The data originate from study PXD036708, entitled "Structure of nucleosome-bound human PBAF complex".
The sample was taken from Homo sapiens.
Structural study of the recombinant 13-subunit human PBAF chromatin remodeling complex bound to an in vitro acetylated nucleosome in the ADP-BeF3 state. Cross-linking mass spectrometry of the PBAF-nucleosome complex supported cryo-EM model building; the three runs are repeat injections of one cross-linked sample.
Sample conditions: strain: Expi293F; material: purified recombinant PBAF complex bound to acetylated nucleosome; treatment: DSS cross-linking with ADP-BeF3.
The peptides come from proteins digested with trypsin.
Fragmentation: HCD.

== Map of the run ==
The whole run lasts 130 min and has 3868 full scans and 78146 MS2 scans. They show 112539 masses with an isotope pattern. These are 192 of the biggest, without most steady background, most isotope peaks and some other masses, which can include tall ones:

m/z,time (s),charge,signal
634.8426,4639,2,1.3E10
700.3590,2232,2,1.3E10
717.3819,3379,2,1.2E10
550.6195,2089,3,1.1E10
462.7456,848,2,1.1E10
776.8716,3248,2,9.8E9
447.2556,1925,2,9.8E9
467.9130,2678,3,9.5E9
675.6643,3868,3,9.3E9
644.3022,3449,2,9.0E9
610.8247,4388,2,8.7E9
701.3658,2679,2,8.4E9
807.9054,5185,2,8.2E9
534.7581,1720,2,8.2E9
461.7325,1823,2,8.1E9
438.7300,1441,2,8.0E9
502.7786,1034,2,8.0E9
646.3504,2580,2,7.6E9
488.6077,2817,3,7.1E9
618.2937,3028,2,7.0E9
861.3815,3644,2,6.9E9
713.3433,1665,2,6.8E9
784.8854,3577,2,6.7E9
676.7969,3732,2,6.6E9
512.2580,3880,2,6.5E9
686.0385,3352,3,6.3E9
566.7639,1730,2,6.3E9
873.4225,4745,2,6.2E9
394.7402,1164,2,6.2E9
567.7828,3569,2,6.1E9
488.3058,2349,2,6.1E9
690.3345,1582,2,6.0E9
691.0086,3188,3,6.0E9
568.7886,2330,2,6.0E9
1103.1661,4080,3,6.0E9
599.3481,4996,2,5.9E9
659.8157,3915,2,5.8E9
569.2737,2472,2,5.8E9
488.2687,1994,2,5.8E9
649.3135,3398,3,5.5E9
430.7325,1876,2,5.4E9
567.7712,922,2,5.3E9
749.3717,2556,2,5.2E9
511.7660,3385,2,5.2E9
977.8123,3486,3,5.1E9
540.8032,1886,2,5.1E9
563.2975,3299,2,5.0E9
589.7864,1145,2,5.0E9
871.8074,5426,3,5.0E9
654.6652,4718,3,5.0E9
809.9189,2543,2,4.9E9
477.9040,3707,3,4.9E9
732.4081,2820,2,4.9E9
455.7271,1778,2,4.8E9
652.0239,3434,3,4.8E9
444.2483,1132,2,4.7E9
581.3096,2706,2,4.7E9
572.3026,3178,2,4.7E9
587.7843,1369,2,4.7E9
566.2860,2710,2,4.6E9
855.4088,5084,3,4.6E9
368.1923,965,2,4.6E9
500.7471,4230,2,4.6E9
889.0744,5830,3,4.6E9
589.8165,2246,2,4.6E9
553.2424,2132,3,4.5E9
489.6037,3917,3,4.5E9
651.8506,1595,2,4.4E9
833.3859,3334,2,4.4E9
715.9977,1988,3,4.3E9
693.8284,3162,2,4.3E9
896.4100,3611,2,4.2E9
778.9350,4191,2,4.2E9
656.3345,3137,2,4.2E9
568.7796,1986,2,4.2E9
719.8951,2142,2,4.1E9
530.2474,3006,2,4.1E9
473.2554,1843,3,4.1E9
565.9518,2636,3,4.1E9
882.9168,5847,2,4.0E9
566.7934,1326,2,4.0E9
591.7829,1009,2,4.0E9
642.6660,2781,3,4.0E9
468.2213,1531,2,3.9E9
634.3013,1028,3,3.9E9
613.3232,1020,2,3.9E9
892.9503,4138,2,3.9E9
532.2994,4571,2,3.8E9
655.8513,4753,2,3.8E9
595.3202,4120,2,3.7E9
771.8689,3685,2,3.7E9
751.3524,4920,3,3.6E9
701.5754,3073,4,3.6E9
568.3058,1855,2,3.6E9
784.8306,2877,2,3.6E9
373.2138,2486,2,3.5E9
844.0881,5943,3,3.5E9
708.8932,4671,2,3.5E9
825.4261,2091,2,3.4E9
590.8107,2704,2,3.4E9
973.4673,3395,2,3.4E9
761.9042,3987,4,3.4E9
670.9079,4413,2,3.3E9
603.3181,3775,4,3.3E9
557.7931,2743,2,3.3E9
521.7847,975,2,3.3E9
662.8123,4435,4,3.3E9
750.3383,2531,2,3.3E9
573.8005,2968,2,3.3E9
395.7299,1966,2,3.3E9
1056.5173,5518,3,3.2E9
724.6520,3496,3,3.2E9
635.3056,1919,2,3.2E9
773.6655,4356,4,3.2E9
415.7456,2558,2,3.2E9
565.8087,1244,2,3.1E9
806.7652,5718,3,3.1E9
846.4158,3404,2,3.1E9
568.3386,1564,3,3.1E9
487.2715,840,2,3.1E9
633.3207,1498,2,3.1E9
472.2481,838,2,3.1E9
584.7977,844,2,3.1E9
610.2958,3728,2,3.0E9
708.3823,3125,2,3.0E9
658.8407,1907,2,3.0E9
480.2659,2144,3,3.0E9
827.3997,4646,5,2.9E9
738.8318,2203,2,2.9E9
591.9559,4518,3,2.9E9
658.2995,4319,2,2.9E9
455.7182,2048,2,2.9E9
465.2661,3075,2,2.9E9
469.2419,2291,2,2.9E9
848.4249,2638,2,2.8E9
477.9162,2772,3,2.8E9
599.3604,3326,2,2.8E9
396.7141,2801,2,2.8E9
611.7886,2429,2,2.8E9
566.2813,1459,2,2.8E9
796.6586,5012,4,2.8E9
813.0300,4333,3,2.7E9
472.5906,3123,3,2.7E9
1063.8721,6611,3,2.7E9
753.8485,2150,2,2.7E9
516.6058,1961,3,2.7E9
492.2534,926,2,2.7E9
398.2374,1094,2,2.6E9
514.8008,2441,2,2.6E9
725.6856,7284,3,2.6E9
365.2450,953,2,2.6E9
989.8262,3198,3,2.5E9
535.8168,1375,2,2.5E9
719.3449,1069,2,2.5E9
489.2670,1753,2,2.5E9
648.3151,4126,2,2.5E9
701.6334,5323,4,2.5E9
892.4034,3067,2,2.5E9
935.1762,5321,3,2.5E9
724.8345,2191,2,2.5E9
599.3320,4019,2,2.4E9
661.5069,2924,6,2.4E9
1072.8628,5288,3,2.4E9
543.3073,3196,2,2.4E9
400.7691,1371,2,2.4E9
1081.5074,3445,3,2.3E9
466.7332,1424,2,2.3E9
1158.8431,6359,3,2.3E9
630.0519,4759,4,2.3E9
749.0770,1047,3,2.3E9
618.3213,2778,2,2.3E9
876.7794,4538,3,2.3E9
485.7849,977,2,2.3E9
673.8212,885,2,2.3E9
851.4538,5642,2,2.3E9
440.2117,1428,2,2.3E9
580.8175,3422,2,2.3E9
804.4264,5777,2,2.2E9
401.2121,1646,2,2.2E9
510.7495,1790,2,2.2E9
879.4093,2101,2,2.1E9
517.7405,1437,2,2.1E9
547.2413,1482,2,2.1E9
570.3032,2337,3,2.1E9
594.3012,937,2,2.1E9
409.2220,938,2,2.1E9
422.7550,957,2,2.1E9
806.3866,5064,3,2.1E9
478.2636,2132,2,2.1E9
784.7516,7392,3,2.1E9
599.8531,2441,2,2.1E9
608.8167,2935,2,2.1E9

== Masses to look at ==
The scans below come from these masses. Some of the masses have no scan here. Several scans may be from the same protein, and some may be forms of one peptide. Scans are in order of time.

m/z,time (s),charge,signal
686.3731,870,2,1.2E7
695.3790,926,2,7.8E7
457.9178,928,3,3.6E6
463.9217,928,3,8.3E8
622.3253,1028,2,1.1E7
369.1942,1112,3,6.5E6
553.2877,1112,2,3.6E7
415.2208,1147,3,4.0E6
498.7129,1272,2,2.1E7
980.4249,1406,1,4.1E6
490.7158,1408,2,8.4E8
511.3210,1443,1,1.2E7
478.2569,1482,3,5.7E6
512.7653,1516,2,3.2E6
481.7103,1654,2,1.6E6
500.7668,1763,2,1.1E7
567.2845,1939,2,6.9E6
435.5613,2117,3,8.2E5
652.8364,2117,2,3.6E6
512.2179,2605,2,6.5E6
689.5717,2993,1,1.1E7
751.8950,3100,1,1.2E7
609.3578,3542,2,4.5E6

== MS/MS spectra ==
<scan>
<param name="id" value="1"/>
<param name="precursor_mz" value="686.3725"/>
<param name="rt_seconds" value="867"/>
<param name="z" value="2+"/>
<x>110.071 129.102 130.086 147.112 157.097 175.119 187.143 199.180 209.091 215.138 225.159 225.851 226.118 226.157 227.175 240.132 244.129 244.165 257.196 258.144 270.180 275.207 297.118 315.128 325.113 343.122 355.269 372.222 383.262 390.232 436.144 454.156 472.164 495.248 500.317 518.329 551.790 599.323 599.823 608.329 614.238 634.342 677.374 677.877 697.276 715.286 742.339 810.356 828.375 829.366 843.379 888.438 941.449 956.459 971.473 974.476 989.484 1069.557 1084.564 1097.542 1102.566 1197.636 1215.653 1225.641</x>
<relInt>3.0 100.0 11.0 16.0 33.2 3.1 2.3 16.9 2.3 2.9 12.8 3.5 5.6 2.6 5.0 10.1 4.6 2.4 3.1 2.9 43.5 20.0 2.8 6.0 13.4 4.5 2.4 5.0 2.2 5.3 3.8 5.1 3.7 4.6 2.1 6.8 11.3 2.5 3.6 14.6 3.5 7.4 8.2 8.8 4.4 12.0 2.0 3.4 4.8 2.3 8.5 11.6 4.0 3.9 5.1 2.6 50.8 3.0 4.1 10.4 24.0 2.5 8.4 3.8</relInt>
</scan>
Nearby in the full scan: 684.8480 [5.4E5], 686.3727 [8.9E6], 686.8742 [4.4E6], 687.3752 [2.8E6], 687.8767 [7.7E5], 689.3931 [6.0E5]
Possible sequences: {"GVLLTD[-18.0106]GSEKDKK": "40%", "GVLLTDGS[-18.0106]EKDKK": "30%", "GVLLTDGSE[-18.0106]KDKK": "15%", "something else": "15%"}
From: SWI/SNF-related matrix-associated actin-dependent regulator of chromatin subfamily A member 4 (SMARCA4, P51532)
Fragment annotation for the first candidate: 129.102 (a2); 130.086 (y1-NH3); 147.112 (y1); 157.097 (b2); 187.143 (int(LT-CO)); 199.180 (int(LL-CO)); 215.138 (int(LT)); 227.175 (int(LL)); 240.132 (int(EK-H2O)); 244.129 (int(KD)); 257.196 (y2-H2O); 258.144 (int(EK)); 270.180 (b3); 275.207 (y2); 343.122 (int(TD[-18.0106]GS)); 355.269 (a4); 372.222 (y3-H2O); 383.262 (b4); 390.232 (y3); 495.248 (y9^2); 500.317 (y4-H2O); 518.329 (y4); 551.790 (y10^2); 599.323 (y11-H2O^2); 599.823 (y11-NH3^2); 608.329 (y11^2); 677.374 (parent-H2O^2); 677.877 (parent-H2O^2 isotope); 888.438 (y8); 971.473 (y9-H2O); 989.484 (y9); 1084.564 (y10-H2O); 1097.542 (b11); 1102.566 (y10); 1197.636 (y11-H2O); 1215.653 (y11); 1225.641 (b12)

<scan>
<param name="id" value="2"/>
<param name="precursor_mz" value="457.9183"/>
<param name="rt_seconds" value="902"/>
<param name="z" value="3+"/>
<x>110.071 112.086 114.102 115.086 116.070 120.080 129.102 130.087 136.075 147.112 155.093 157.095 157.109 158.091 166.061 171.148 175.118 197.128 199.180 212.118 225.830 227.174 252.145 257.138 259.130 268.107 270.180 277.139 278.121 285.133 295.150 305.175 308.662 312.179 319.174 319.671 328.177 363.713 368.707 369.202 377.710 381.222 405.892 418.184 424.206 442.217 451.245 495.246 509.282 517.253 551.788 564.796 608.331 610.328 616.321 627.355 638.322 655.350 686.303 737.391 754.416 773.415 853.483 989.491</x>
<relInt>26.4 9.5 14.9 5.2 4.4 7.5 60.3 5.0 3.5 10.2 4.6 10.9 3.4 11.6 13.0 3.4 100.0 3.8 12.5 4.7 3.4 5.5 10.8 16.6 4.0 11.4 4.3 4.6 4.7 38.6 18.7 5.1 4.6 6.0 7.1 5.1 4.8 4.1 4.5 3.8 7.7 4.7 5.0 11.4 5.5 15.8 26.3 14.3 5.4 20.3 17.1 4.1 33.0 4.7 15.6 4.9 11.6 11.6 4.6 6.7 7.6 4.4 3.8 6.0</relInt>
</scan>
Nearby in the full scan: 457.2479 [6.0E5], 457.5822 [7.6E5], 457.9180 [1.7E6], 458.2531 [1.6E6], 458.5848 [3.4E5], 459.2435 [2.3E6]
Possible sequences: {"GVLLTDGSEKD[-18.0106]KK": "15%", "GVLLTDGS[-18.0106]EKDKK": "10%", "GVLLTDGSE[-18.0106]KDKK": "5%", "something else": "70%"}
From: SWI/SNF-related matrix-associated actin-dependent regulator of chromatin subfamily A member 4 (SMARCA4, P51532), if the peptide is right
Fragment annotation for the first candidate: 129.102 (a2); 130.087 (y1-NH3); 147.112 (y1); 157.095 (b2); 270.180 (b3); 405.892 (y11^3); 495.246 (y9^2); 551.788 (y10^2); 608.331 (y11^2); 773.415 (y7); 989.491 (y9)

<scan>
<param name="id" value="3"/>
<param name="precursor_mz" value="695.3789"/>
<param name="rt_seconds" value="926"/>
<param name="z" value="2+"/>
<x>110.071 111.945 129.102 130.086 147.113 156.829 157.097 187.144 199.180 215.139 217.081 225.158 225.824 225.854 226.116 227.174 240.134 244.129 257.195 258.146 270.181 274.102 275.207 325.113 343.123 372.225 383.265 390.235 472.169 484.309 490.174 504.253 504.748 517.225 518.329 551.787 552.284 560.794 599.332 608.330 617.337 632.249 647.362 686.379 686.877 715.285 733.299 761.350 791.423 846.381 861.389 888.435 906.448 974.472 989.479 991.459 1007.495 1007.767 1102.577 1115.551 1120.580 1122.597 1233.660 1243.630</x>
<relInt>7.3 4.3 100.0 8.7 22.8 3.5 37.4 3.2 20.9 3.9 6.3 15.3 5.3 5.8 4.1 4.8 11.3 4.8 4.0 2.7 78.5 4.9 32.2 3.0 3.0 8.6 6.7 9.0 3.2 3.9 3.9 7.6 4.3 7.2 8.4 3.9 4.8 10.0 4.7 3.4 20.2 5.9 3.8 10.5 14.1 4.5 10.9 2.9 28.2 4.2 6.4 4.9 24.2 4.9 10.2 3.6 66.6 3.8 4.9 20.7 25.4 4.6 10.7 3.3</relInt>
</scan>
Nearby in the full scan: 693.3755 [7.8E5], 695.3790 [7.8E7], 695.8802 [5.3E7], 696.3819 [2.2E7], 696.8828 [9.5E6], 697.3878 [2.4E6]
Possible sequences: {"GVLLTDGSEKDKK": "99%"}
From: SWI/SNF-related matrix-associated actin-dependent regulator of chromatin subfamily A member 4 (SMARCA4, P51532)
Fragment annotation: 129.102 (a2); 130.086 (y1-NH3); 147.113 (y1); 157.097 (b2); 187.144 (int(LT-CO)); 199.180 (int(LL-CO)); 215.139 (int(LT)); 217.081 (int(TD)); 227.174 (int(LL)); 240.134 (int(EK-H2O)); 244.129 (int(KD)); 257.195 (y2-H2O); 258.146 (int(EK)); 270.181 (b3); 274.102 (int(TDG)); 275.207 (y2); 372.225 (y3-H2O); 383.265 (b4); 390.235 (y3); 484.309 (b5); 504.253 (y9^2); 518.329 (y4); 551.787 (y10-H2O^2); 552.284 (y10-NH3^2); 560.794 (y10^2); 599.332 (b6); 608.330 (y11-H2O^2); 617.337 (y11^2); 647.362 (y5); 686.379 (parent-H2O^2); 686.877 (parent-H2O^2 isotope); 791.423 (y7); 888.435 (y8-H2O); 906.448 (y8); 989.479 (y9-H2O); 1007.495 (y9); 1102.577 (y10-H2O); 1115.551 (b11); 1120.580 (y10); 1233.660 (y11)

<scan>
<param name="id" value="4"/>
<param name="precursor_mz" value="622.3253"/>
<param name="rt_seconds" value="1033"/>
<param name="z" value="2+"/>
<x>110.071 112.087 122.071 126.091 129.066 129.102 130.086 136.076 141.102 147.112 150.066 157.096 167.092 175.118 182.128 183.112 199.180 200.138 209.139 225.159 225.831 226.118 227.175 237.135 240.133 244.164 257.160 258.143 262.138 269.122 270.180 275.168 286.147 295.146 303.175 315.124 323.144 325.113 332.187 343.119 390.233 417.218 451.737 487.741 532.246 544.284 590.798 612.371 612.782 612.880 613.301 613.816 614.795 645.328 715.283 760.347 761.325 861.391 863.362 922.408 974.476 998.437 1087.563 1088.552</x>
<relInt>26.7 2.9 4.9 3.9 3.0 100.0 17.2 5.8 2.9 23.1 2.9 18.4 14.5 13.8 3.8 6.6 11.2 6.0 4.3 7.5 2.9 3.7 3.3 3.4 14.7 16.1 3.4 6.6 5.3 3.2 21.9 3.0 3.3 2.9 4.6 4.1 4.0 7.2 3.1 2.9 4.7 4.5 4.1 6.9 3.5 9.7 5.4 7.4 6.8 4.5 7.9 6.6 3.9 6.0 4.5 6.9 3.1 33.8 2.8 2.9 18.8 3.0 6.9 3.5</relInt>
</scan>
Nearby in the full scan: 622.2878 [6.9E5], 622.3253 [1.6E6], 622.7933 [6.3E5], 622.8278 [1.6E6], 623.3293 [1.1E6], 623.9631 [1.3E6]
Possible sequences: {"GVLLTDGS[-18.0106]EKDK": "50%", "GVLLTDGSE[-18.0106]KDK": "30%", "GVLLTD[-18.0106]GSEKDK": "10%", "something else": "10%"}
From: SWI/SNF-related matrix-associated actin-dependent regulator of chromatin subfamily A member 4 (SMARCA4, P51532)
Fragment annotation for the first candidate: 129.102 (a2); 130.086 (y1-NH3); 147.112 (y1); 157.096 (b2); 199.180 (int(LL-CO)); 227.175 (int(LL)); 240.133 (int(EK-H2O)); 258.143 (int(EK)); 262.138 (y2); 270.180 (b3); 390.233 (y3); 487.741 (y9^2); 544.284 (y10^2); 613.816 (parent-NH3^2); 760.347 (y7); 861.391 (y8); 974.476 (y9); 1087.563 (y10)

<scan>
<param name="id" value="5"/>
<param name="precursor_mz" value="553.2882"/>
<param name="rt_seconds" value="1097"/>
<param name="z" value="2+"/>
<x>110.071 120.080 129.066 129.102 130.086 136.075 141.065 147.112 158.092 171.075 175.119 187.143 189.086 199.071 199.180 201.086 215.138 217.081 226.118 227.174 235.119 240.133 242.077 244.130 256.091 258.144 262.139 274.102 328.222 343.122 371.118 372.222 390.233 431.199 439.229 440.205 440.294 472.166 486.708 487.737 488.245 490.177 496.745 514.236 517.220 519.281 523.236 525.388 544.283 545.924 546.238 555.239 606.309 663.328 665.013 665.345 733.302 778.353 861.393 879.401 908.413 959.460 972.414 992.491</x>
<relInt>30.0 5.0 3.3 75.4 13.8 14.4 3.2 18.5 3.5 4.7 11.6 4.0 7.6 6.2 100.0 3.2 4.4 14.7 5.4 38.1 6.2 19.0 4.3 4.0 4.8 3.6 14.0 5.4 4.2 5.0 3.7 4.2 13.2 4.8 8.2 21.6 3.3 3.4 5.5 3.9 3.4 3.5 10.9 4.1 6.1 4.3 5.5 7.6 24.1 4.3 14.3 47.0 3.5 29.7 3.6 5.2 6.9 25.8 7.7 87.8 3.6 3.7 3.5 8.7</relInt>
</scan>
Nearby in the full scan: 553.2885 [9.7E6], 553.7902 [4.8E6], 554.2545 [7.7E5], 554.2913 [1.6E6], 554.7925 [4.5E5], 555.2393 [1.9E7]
Possible sequences: {"LLTDGSEKDK": "99%"}
From: SWI/SNF-related matrix-associated actin-dependent regulator of chromatin subfamily A member 4 (SMARCA4, P51532) (or a close relative)
Fragment annotation: 129.102 (y1-H2O); 130.086 (y1-NH3); 147.112 (y1); 187.143 (int(LT-CO)); 189.086 (int(TD-CO)); 199.071 (int(TD-H2O)); 199.180 (a2); 215.138 (int(LT)); 217.081 (int(TD)); 227.174 (b2); 240.133 (int(EK-H2O)); 244.130 (y2-H2O); 256.091 (int(TDG-H2O)); 258.144 (int(EK)); 262.139 (y2); 274.102 (int(TDG)); 328.222 (b3); 372.222 (y3-H2O); 390.233 (y3); 431.199 (y8-H2O^2); 440.205 (y8^2); 487.737 (y9-H2O^2); 496.745 (y9^2); 519.281 (y4); 544.283 (parent-H2O^2); 606.309 (y5); 663.328 (y6); 778.353 (y7); 861.393 (y8-H2O); 879.401 (y8); 959.460 (b9); 992.491 (y9)

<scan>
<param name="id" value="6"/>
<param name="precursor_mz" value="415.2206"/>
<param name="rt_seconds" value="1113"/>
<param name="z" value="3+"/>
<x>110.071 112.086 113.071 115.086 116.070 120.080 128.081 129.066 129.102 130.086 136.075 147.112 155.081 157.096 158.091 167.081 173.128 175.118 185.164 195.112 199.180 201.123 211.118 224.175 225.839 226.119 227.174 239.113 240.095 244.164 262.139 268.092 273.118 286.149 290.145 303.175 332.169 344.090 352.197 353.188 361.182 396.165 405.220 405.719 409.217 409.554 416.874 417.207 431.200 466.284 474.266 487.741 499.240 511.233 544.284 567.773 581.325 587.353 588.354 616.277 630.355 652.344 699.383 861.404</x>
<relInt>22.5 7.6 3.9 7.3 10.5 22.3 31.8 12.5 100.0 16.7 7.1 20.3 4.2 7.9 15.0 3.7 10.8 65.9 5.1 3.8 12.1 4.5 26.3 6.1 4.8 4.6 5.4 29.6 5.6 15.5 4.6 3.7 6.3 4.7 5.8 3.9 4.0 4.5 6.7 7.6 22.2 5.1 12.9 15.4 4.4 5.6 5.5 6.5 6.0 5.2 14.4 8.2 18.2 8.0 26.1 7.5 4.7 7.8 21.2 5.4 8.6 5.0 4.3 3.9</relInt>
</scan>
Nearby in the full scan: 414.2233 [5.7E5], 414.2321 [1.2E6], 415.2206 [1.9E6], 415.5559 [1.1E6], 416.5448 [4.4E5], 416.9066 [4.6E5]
Possible sequences: {"GVLLTD[-18.0106]GSEKDK": "40%", "GVLLT[-18.0106]DGSEKDK": "40%", "GVLLTDGS[-18.0106]EKDK": "5%", "something else": "15%"}
From: SWI/SNF-related matrix-associated actin-dependent regulator of chromatin subfamily A member 4 (SMARCA4, P51532)
Fragment annotation for the first candidate: 129.102 (a2); 130.086 (y1-NH3); 147.112 (y1); 157.096 (b2); 262.139 (y2); 332.169 (y6^2); 409.217 (parent-H2O^3); 409.554 (parent-NH3^3); 431.200 (y8^2); 487.741 (y9^2); 544.284 (y10^2); 581.325 (b6); 861.404 (y8)

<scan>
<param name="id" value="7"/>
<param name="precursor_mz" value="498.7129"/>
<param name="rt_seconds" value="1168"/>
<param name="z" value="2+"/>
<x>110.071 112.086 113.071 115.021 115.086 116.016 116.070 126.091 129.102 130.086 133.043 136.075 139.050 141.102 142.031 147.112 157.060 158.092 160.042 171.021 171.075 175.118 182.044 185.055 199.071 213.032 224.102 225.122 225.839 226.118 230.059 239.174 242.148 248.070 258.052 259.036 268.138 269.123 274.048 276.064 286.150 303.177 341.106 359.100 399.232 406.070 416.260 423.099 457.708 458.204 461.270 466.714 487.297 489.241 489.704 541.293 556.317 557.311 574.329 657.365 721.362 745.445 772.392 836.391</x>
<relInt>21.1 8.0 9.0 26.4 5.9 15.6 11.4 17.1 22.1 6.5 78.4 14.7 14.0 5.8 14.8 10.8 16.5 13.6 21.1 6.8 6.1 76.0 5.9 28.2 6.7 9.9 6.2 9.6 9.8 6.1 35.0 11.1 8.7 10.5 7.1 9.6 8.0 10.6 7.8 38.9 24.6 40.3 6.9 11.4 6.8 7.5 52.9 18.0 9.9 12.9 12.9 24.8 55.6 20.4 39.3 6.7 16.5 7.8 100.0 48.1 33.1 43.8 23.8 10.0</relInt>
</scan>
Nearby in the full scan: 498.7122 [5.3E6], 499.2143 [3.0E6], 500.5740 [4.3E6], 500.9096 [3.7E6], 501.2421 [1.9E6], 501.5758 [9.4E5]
Possible sequences: {"C[+57.0215]DM[+15.9949]SALQR": "99%"}
From: SWI/SNF-related matrix-associated actin-dependent regulator of chromatin subfamily A member 4 (SMARCA4, P51532)
Fragment annotation: 112.086 (Imm-R-NH3); 133.043 (a1); 158.092 (y1-NH3); 175.118 (y1); 242.148 (int(LQ)); 248.070 (a2); 258.052 (b2-H2O); 276.064 (b2); 286.150 (y2-NH3); 303.177 (y2); 359.100 (b3-CH4SO); 399.232 (y3-NH3); 416.260 (y3); 423.099 (b3); 466.714 (parent-CH4SO^2); 487.297 (y4); 489.704 (parent-H2O^2); 556.317 (y5-H2O); 574.329 (y5); 657.365 (y6-CH4SO); 721.362 (y6); 772.392 (y7-CH4SO); 836.391 (y7)

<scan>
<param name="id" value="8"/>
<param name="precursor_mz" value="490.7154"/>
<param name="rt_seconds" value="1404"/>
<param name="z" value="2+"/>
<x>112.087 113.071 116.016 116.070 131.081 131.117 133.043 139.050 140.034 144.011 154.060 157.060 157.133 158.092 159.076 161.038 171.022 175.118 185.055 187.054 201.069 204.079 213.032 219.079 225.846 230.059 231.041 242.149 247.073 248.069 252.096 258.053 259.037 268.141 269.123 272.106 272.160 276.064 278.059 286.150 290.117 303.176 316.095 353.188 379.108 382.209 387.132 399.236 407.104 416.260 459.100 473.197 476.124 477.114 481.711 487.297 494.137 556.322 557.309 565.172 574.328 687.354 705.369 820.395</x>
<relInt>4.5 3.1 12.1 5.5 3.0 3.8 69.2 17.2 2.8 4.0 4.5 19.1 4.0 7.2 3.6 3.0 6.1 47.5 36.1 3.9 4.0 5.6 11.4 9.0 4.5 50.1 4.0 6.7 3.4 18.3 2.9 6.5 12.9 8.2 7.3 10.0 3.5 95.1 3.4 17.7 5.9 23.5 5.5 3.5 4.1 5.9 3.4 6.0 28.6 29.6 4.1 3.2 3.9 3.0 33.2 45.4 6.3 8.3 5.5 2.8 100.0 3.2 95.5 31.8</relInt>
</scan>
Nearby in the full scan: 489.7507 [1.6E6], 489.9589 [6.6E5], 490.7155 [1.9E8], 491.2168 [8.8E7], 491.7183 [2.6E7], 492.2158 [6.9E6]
Compared with scan 7, this peptide measures about 16.00 Da lighter. Shared peaks include that scan's b2, y1, y2, y3, y4 and y5. Moved by the same mass: scan 7's b3 to 407.104, y6 to 705.369, y7 to 820.395.
Possible sequences: {"C[+57.0215]DMSALQR": "99%"}
From: SWI/SNF-related matrix-associated actin-dependent regulator of chromatin subfamily A member 4 (SMARCA4, P51532)
Fragment annotation: 112.087 (Imm-R-NH3); 131.081 (int(SA-CO)); 133.043 (a1); 158.092 (y1-NH3); 159.076 (int(SA)); 175.118 (y1); 201.069 (int(MS-H2O)); 219.079 (int(MS)); 242.149 (int(LQ)); 247.073 (int(DM)); 248.069 (a2); 258.053 (b2-H2O); 272.106 (int(MSA-H2O)); 272.160 (int(SAL)); 276.064 (b2); 286.150 (y2-NH3); 290.117 (int(MSA)); 303.176 (y2); 353.188 (y6^2); 379.108 (a3); 399.236 (y3-NH3); 407.104 (b3); 416.260 (y3); 476.124 (b4-H2O); 481.711 (parent-H2O^2); 487.297 (y4); 494.137 (b4); 556.322 (y5-H2O); 565.172 (b5); 574.328 (y5); 687.354 (y6-H2O); 705.369 (y6); 820.395 (y7)

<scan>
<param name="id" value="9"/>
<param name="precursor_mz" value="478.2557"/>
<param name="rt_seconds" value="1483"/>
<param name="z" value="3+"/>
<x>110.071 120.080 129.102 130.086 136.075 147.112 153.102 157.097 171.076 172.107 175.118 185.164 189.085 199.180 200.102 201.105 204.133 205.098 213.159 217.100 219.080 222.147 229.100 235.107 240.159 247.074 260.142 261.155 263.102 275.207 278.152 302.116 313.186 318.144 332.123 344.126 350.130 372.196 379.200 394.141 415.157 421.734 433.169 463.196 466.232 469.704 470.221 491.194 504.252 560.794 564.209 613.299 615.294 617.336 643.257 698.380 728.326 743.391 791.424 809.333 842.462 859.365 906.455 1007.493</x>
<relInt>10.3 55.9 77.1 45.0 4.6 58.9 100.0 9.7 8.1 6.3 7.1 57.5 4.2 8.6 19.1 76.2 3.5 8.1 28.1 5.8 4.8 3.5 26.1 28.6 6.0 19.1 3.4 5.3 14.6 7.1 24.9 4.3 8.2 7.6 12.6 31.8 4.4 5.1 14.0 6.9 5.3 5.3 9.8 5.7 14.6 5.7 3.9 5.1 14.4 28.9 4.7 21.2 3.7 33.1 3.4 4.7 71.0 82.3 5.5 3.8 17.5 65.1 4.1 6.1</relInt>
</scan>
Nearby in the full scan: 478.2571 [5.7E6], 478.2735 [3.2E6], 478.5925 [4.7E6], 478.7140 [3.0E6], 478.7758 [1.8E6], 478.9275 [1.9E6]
Relative to scan 3, the neutral mass is about 43.00 Da heavier. Shared peaks include that scan's y1, y2, y7, y8, y9, y9^2, y10^2 and y11^2. Moved by the same mass: that scan's b2 to 200.102, b3 to 313.186.
Possible sequences: {"[+43.0058]-GVLLTDGSEKDKK": "60%", "something else": "40%"}
From: SWI/SNF-related matrix-associated actin-dependent regulator of chromatin subfamily A member 4 (SMARCA4, P51532), if the peptide is right
Fragment annotation: 129.102 (y1-H2O); 130.086 (y1-NH3); 147.112 (y1); 172.107 (a2); 200.102 (b2); 275.207 (y2); 313.186 (b3); 504.252 (y9^2); 560.794 (y10^2); 617.336 (y11^2); 791.424 (y7); 906.455 (y8); 1007.493 (y9)

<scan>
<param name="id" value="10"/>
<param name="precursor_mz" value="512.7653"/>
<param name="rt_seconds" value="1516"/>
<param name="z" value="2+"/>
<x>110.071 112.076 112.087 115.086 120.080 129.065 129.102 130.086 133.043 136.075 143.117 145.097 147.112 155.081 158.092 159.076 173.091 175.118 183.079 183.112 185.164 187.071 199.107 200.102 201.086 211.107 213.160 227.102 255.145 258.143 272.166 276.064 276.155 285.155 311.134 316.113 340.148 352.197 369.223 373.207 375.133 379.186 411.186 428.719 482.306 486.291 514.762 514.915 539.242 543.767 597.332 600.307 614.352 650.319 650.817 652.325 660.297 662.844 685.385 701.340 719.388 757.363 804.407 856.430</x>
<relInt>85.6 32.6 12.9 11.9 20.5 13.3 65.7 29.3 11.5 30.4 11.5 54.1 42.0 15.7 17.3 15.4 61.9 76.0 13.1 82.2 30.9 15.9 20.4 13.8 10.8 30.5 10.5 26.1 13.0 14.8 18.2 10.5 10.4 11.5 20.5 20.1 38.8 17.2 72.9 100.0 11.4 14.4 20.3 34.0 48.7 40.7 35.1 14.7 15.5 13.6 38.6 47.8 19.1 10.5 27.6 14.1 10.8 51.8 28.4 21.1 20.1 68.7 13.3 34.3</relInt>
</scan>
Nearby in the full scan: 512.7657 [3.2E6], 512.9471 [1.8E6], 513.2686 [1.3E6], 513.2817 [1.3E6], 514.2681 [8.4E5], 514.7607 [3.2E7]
Possible sequences: {"[-18.0106]-EVEAQLPEK": "75%", "something else": "25%"}
From: SWI/SNF-related matrix-associated actin-dependent regulator of chromatin subfamily A member 4 (SMARCA4, P51532), if the peptide is right
Fragment annotation: 129.102 (y1-H2O); 130.086 (y1-NH3); 147.112 (y1); 183.112 (a2); 211.107 (b2); 258.143 (y2-H2O); 276.155 (y2); 340.148 (b3); 373.207 (y3); 411.186 (b4); 486.291 (y4); 539.242 (b5); 614.352 (y5); 652.325 (b6); 685.385 (y6)

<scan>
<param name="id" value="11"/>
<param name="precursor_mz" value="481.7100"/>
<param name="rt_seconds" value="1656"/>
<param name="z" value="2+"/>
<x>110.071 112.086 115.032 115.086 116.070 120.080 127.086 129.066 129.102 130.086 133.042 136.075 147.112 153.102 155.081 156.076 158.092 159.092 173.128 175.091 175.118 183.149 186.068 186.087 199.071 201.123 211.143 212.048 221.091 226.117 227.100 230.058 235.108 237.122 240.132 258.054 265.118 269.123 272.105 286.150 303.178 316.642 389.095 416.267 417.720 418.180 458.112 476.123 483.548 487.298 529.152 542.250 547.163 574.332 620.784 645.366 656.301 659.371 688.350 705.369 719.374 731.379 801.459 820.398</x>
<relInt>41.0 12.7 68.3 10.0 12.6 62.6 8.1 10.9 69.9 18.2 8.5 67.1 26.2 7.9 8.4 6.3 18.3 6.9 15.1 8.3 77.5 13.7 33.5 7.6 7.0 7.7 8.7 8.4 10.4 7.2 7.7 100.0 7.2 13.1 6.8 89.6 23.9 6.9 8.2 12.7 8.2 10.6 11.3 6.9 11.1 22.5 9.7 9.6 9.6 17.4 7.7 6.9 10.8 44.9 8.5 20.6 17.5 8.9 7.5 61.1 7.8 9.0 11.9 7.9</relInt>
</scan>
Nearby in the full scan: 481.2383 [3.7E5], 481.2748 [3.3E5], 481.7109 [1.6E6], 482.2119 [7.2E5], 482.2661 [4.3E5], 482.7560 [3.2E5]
Compared with scan 8, the neutral mass is about 18.01 Da lighter. The peaks in common include scan 8's y1, y2, y4, y5 and y6. Moved by the same mass: that scan's b2 to 258.054, b3 to 389.095, b4 to 476.123, b5 to 547.163.
Possible sequences: {"C[+57.0215]D[-18.0106]MSALQR": "90%"}
From: SWI/SNF-related matrix-associated actin-dependent regulator of chromatin subfamily A member 4 (SMARCA4, P51532)
Fragment annotation: 112.086 (Imm-R-NH3); 133.042 (a1); 158.092 (y1-NH3); 175.118 (y1); 230.058 (a2); 258.054 (b2); 286.150 (y2-NH3); 303.178 (y2); 389.095 (b3); 458.112 (b4-H2O); 476.123 (b4); 487.298 (y4); 529.152 (b5-H2O); 547.163 (b5); 574.332 (y5); 688.350 (y6-NH3); 705.369 (y6)

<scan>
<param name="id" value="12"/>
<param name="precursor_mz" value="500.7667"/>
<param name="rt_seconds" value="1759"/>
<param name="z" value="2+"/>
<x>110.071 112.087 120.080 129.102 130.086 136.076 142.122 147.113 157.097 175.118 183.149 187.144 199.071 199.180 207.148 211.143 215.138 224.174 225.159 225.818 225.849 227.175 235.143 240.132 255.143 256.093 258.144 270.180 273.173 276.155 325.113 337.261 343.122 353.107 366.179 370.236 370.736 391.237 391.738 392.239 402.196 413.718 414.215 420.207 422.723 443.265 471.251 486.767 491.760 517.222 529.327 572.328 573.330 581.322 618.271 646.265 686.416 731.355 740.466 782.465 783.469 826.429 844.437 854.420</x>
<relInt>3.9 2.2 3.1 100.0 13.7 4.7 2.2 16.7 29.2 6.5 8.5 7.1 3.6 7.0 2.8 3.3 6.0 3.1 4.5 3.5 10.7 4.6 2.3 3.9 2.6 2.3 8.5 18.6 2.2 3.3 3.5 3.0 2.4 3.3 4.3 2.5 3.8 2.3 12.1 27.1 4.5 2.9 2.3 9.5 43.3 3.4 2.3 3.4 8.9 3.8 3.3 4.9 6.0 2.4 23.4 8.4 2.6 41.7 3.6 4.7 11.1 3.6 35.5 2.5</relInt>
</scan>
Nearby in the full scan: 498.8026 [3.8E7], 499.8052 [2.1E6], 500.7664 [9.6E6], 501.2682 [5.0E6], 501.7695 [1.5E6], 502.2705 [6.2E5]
Relative to scan 3, the neutral mass is about 389.22 Da lighter. Shared peaks include scan 3's b2, b3 and y1. Shifted by that mass, divided by the ion's charge: scan 3's y8 to 517.222 (y5 here), y9 to 618.271 (y6 here), y10 to 731.355 (y7 here), y10^2 to 366.179 (y7^2 here), y11 to 844.437 (y8 here).
Possible sequences: {"GVLLTD[-18.0106]GSEK": "60%", "GVLLT[-18.0106]DGSEK": "15%", "GVLLTDGS[-18.0106]EK": "10%", "GVLLTDGSE[-18.0106]K": "5%"}
From: SWI/SNF-related matrix-associated actin-dependent regulator of chromatin subfamily A member 4 (SMARCA4, P51532)
Fragment annotation for the first candidate: 129.102 (a2); 130.086 (y1-NH3); 147.113 (y1); 157.097 (b2); 187.144 (int(LT-CO)); 199.071 (int(TD[-18.0106])); 199.180 (int(LL-CO)); 215.138 (int(LT)); 227.175 (int(LL)); 256.093 (int(TD[-18.0106]G)); 258.144 (y2-H2O); 270.180 (b3); 276.155 (y2); 343.122 (int(TD[-18.0106]GS)); 366.179 (y7^2); 402.196 (y4-H2O); 413.718 (y8-H2O^2); 414.215 (y8-NH3^2); 420.207 (y4); 422.723 (y8^2); 491.760 (parent-H2O^2); 517.222 (y5); 581.322 (b6); 618.271 (y6); 731.355 (y7); 826.429 (y8-H2O); 844.437 (y8); 854.420 (b9)

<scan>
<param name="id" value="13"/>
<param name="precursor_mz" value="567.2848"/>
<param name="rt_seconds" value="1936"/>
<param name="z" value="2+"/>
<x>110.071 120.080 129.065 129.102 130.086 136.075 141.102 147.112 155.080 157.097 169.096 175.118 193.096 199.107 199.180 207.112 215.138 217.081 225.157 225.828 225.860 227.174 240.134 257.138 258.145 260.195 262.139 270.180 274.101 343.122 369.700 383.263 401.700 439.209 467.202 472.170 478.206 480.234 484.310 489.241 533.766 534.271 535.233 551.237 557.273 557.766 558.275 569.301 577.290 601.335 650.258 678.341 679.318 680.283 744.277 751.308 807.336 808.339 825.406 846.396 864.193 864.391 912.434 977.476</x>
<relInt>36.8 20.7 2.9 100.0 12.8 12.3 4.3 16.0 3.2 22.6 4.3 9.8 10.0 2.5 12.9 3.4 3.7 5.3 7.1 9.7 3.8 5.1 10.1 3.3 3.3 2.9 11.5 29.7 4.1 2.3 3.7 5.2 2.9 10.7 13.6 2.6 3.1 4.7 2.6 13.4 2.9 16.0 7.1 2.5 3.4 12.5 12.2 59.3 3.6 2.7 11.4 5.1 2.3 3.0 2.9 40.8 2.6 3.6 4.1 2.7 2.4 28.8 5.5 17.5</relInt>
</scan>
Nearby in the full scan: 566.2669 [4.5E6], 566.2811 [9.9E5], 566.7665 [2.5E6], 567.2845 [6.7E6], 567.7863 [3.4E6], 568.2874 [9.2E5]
Against scan 3, this peptide measures about 256.19 Da lighter. Recurring here: scan 3's b2, b3, b4 and b5. Moved by the same mass: that scan's y4 to 262.139 (y2 here), y7 to 535.233 (y5 here), y8 to 650.258 (y6 here), y9 to 751.308 (y7 here), y10 to 864.391 (y8 here).
Possible sequences: {"GVLLTDGSEKD": "99%"}
From: SWI/SNF-related matrix-associated actin-dependent regulator of chromatin subfamily A member 4 (SMARCA4, P51532)
Fragment annotation: 129.102 (a2); 157.097 (b2); 199.180 (int(LL-CO)); 215.138 (int(LT)); 217.081 (int(TD)); 227.174 (int(LL)); 240.134 (int(EK-H2O)); 258.145 (int(EK)); 262.139 (y2); 270.180 (b3); 274.101 (int(TDG)); 383.263 (b4); 480.234 (y9-H2O^2); 484.310 (b5); 489.241 (y9^2); 535.233 (y5); 558.275 (parent-H2O^2); 650.258 (y6); 751.308 (y7); 864.391 (y8); 977.476 (y9)

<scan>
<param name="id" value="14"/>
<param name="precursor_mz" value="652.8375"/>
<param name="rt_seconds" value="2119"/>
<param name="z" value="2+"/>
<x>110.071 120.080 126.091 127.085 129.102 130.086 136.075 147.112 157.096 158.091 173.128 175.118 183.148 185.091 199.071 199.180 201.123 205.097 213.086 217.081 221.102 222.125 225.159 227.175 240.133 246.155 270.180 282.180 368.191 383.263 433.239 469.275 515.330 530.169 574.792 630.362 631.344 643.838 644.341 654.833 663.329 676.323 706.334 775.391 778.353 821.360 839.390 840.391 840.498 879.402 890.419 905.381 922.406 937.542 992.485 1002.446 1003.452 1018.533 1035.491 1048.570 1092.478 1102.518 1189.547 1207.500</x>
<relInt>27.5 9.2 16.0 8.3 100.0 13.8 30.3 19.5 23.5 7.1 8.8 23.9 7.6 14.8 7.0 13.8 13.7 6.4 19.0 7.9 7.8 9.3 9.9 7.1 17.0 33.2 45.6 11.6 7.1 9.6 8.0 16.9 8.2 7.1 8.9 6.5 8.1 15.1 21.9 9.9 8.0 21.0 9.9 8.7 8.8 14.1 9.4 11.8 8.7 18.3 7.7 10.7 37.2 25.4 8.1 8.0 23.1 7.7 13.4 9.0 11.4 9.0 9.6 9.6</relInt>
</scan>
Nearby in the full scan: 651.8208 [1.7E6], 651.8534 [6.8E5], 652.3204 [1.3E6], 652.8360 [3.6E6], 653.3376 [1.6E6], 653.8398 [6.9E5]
Compared with scan 3, this peptide measures about 85.08 Da lighter. Recurring here: scan 3's b2, b3, b4 and y1. Shifted by that mass: scan 3's y4 to 433.239 (y3 here), y7 to 706.334 (y6 here), y8 to 821.360 (y7 here), y9 to 922.406 (y8 here), y10 to 1035.491 (y9 here).
Possible sequences: {"GVLLTDGSEK[+43.0058]DK": "85%", "something else": "15%"}
From: SWI/SNF-related matrix-associated actin-dependent regulator of chromatin subfamily A member 4 (SMARCA4, P51532)
Fragment annotation: 129.102 (a2); 130.086 (y1-NH3); 147.112 (y1); 157.096 (b2); 270.180 (b3); 383.263 (b4); 433.239 (y3); 574.792 (y10^2); 706.334 (y6); 821.360 (y7); 905.381 (y8-NH3); 922.406 (y8); 1035.491 (y9)

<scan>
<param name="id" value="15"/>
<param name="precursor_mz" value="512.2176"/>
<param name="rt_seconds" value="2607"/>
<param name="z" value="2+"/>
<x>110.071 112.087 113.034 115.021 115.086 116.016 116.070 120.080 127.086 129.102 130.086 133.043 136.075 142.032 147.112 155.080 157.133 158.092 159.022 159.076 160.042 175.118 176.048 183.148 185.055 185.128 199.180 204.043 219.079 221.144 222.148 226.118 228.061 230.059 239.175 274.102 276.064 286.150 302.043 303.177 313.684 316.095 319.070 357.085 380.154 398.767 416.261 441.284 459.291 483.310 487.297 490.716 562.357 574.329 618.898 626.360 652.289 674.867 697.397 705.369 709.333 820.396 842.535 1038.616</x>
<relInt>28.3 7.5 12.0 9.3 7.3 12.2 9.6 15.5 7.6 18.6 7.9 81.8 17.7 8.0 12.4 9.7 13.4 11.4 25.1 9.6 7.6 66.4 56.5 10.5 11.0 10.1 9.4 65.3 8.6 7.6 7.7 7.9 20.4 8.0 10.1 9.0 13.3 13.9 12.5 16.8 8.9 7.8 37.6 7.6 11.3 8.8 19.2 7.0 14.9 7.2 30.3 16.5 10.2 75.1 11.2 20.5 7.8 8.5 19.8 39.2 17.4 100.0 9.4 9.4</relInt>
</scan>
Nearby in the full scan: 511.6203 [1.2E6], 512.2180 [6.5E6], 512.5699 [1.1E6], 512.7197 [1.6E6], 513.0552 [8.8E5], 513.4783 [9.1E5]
Compared with scan 8, this peptide measures about 43.00 Da heavier. The peaks in common include scan 8's y1, y2, y3, y4, y5, y6 and y7. Shifted by that mass: scan 8's b2 to 319.070.
Possible sequences: {"[+43.0058]-C[+57.0215]DMSALQR": "90%"}
From: SWI/SNF-related matrix-associated actin-dependent regulator of chromatin subfamily A member 4 (SMARCA4, P51532)
Fragment annotation: 112.087 (Imm-R-NH3); 133.043 (Imm-C(cam)); 157.133 (int(AL-CO)); 158.092 (y1-NH3); 159.076 (int(SA)); 175.118 (y1); 176.048 (a1); 185.128 (int(AL)); 204.043 (b1); 219.079 (int(MS)); 286.150 (y2-NH3); 303.177 (y2); 319.070 (b2); 416.261 (y3); 487.297 (y4); 574.329 (y5); 705.369 (y6); 820.396 (y7)

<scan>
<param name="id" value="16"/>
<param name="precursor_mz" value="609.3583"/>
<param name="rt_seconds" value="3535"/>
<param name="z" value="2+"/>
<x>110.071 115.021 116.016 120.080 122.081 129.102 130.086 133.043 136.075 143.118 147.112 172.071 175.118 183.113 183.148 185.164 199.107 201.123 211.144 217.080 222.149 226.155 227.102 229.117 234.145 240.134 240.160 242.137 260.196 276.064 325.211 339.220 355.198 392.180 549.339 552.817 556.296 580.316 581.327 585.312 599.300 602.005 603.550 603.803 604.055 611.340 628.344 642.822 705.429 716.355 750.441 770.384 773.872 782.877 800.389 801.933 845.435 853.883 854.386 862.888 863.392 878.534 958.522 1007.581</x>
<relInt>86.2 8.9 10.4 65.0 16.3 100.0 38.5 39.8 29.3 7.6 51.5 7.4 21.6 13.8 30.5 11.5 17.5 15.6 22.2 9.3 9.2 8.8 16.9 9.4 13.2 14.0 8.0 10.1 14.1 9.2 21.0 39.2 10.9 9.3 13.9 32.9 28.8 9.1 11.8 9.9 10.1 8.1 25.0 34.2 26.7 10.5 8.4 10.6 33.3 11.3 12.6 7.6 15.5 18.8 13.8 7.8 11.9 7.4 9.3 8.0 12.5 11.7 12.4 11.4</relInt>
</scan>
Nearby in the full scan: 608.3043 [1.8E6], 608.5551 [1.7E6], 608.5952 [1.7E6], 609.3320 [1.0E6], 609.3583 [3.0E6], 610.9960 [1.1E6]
Possible sequences: {"LPEKVEYVIK": "99%"}
From: SWI/SNF-related matrix-associated actin-dependent regulator of chromatin subfamily A member 4 (SMARCA4, P51532) (or a close relative)
Fragment annotation: 129.102 (y1-H2O); 130.086 (y1-NH3); 136.075 (Imm-Y); 147.112 (y1); 183.148 (a2); 211.144 (b2); 260.196 (y2); 355.198 (int(PEK)); 392.180 (int(VEY)); 549.339 (b5-H2O); 552.817 (y9^2); 750.441 (y6); 878.534 (y7); 958.522 (b8); 1007.581 (y8)

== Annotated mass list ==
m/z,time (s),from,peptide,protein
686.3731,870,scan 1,GVLLTD[-18.0106]GSEKDKK (site uncertain),SMARCA4
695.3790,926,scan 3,GVLLTDGSEKDKK,SMARCA4
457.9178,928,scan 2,GVLLTDGSEKD[-18.0106]KK (only a guess),"SMARCA4, if the peptide is right"
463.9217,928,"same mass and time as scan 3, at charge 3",GVLLTDGSEKDKK,SMARCA4
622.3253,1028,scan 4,GVLLTDGS[-18.0106]EKDK (site uncertain),SMARCA4
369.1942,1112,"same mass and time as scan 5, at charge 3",LLTDGSEKDK,SMARCA4 (or a close relative)
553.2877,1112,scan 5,LLTDGSEKDK,SMARCA4 (or a close relative)
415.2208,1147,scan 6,GVLLTD[-18.0106]GSEKDK (site uncertain),SMARCA4
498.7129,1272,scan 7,C[+57.0215]DM[+15.9949]SALQR,SMARCA4
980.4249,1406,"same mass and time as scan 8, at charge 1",C[+57.0215]DMSALQR,SMARCA4
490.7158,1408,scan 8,C[+57.0215]DMSALQR,SMARCA4
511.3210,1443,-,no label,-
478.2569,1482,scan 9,[+43.0058]-GVLLTDGSEKDKK (uncertain),"SMARCA4, if the peptide is right"
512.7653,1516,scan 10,[-18.0106]-EVEAQLPEK (uncertain),"SMARCA4, if the peptide is right"
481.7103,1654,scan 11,C[+57.0215]D[-18.0106]MSALQR,SMARCA4
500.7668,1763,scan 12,GVLLTD[-18.0106]GSEK (site uncertain),SMARCA4
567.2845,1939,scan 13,GVLLTDGSEKD,SMARCA4
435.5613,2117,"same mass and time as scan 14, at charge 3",GVLLTDGSEK[+43.0058]DK,SMARCA4
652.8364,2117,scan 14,GVLLTDGSEK[+43.0058]DK,SMARCA4
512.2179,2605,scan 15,[+43.0058]-C[+57.0215]DMSALQR,SMARCA4
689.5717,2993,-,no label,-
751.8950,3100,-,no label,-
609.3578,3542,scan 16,LPEKVEYVIK,SMARCA4 (or a close relative)

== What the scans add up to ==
- Scans 1, 3, 4, 5, 6, 7, 8, 11, 12, 13, 14, 15 and 16: 7 peptides of SWI/SNF-related matrix-associated actin-dependent regulator of chromatin subfamily A member 4 (SMARCA4, P51532). These scans cover residues 988-1005 and 1015-1027 of its 1647 residues. 2 of the peptides could also come from a close relative. Scans 2, 9 and 10 may belong here too.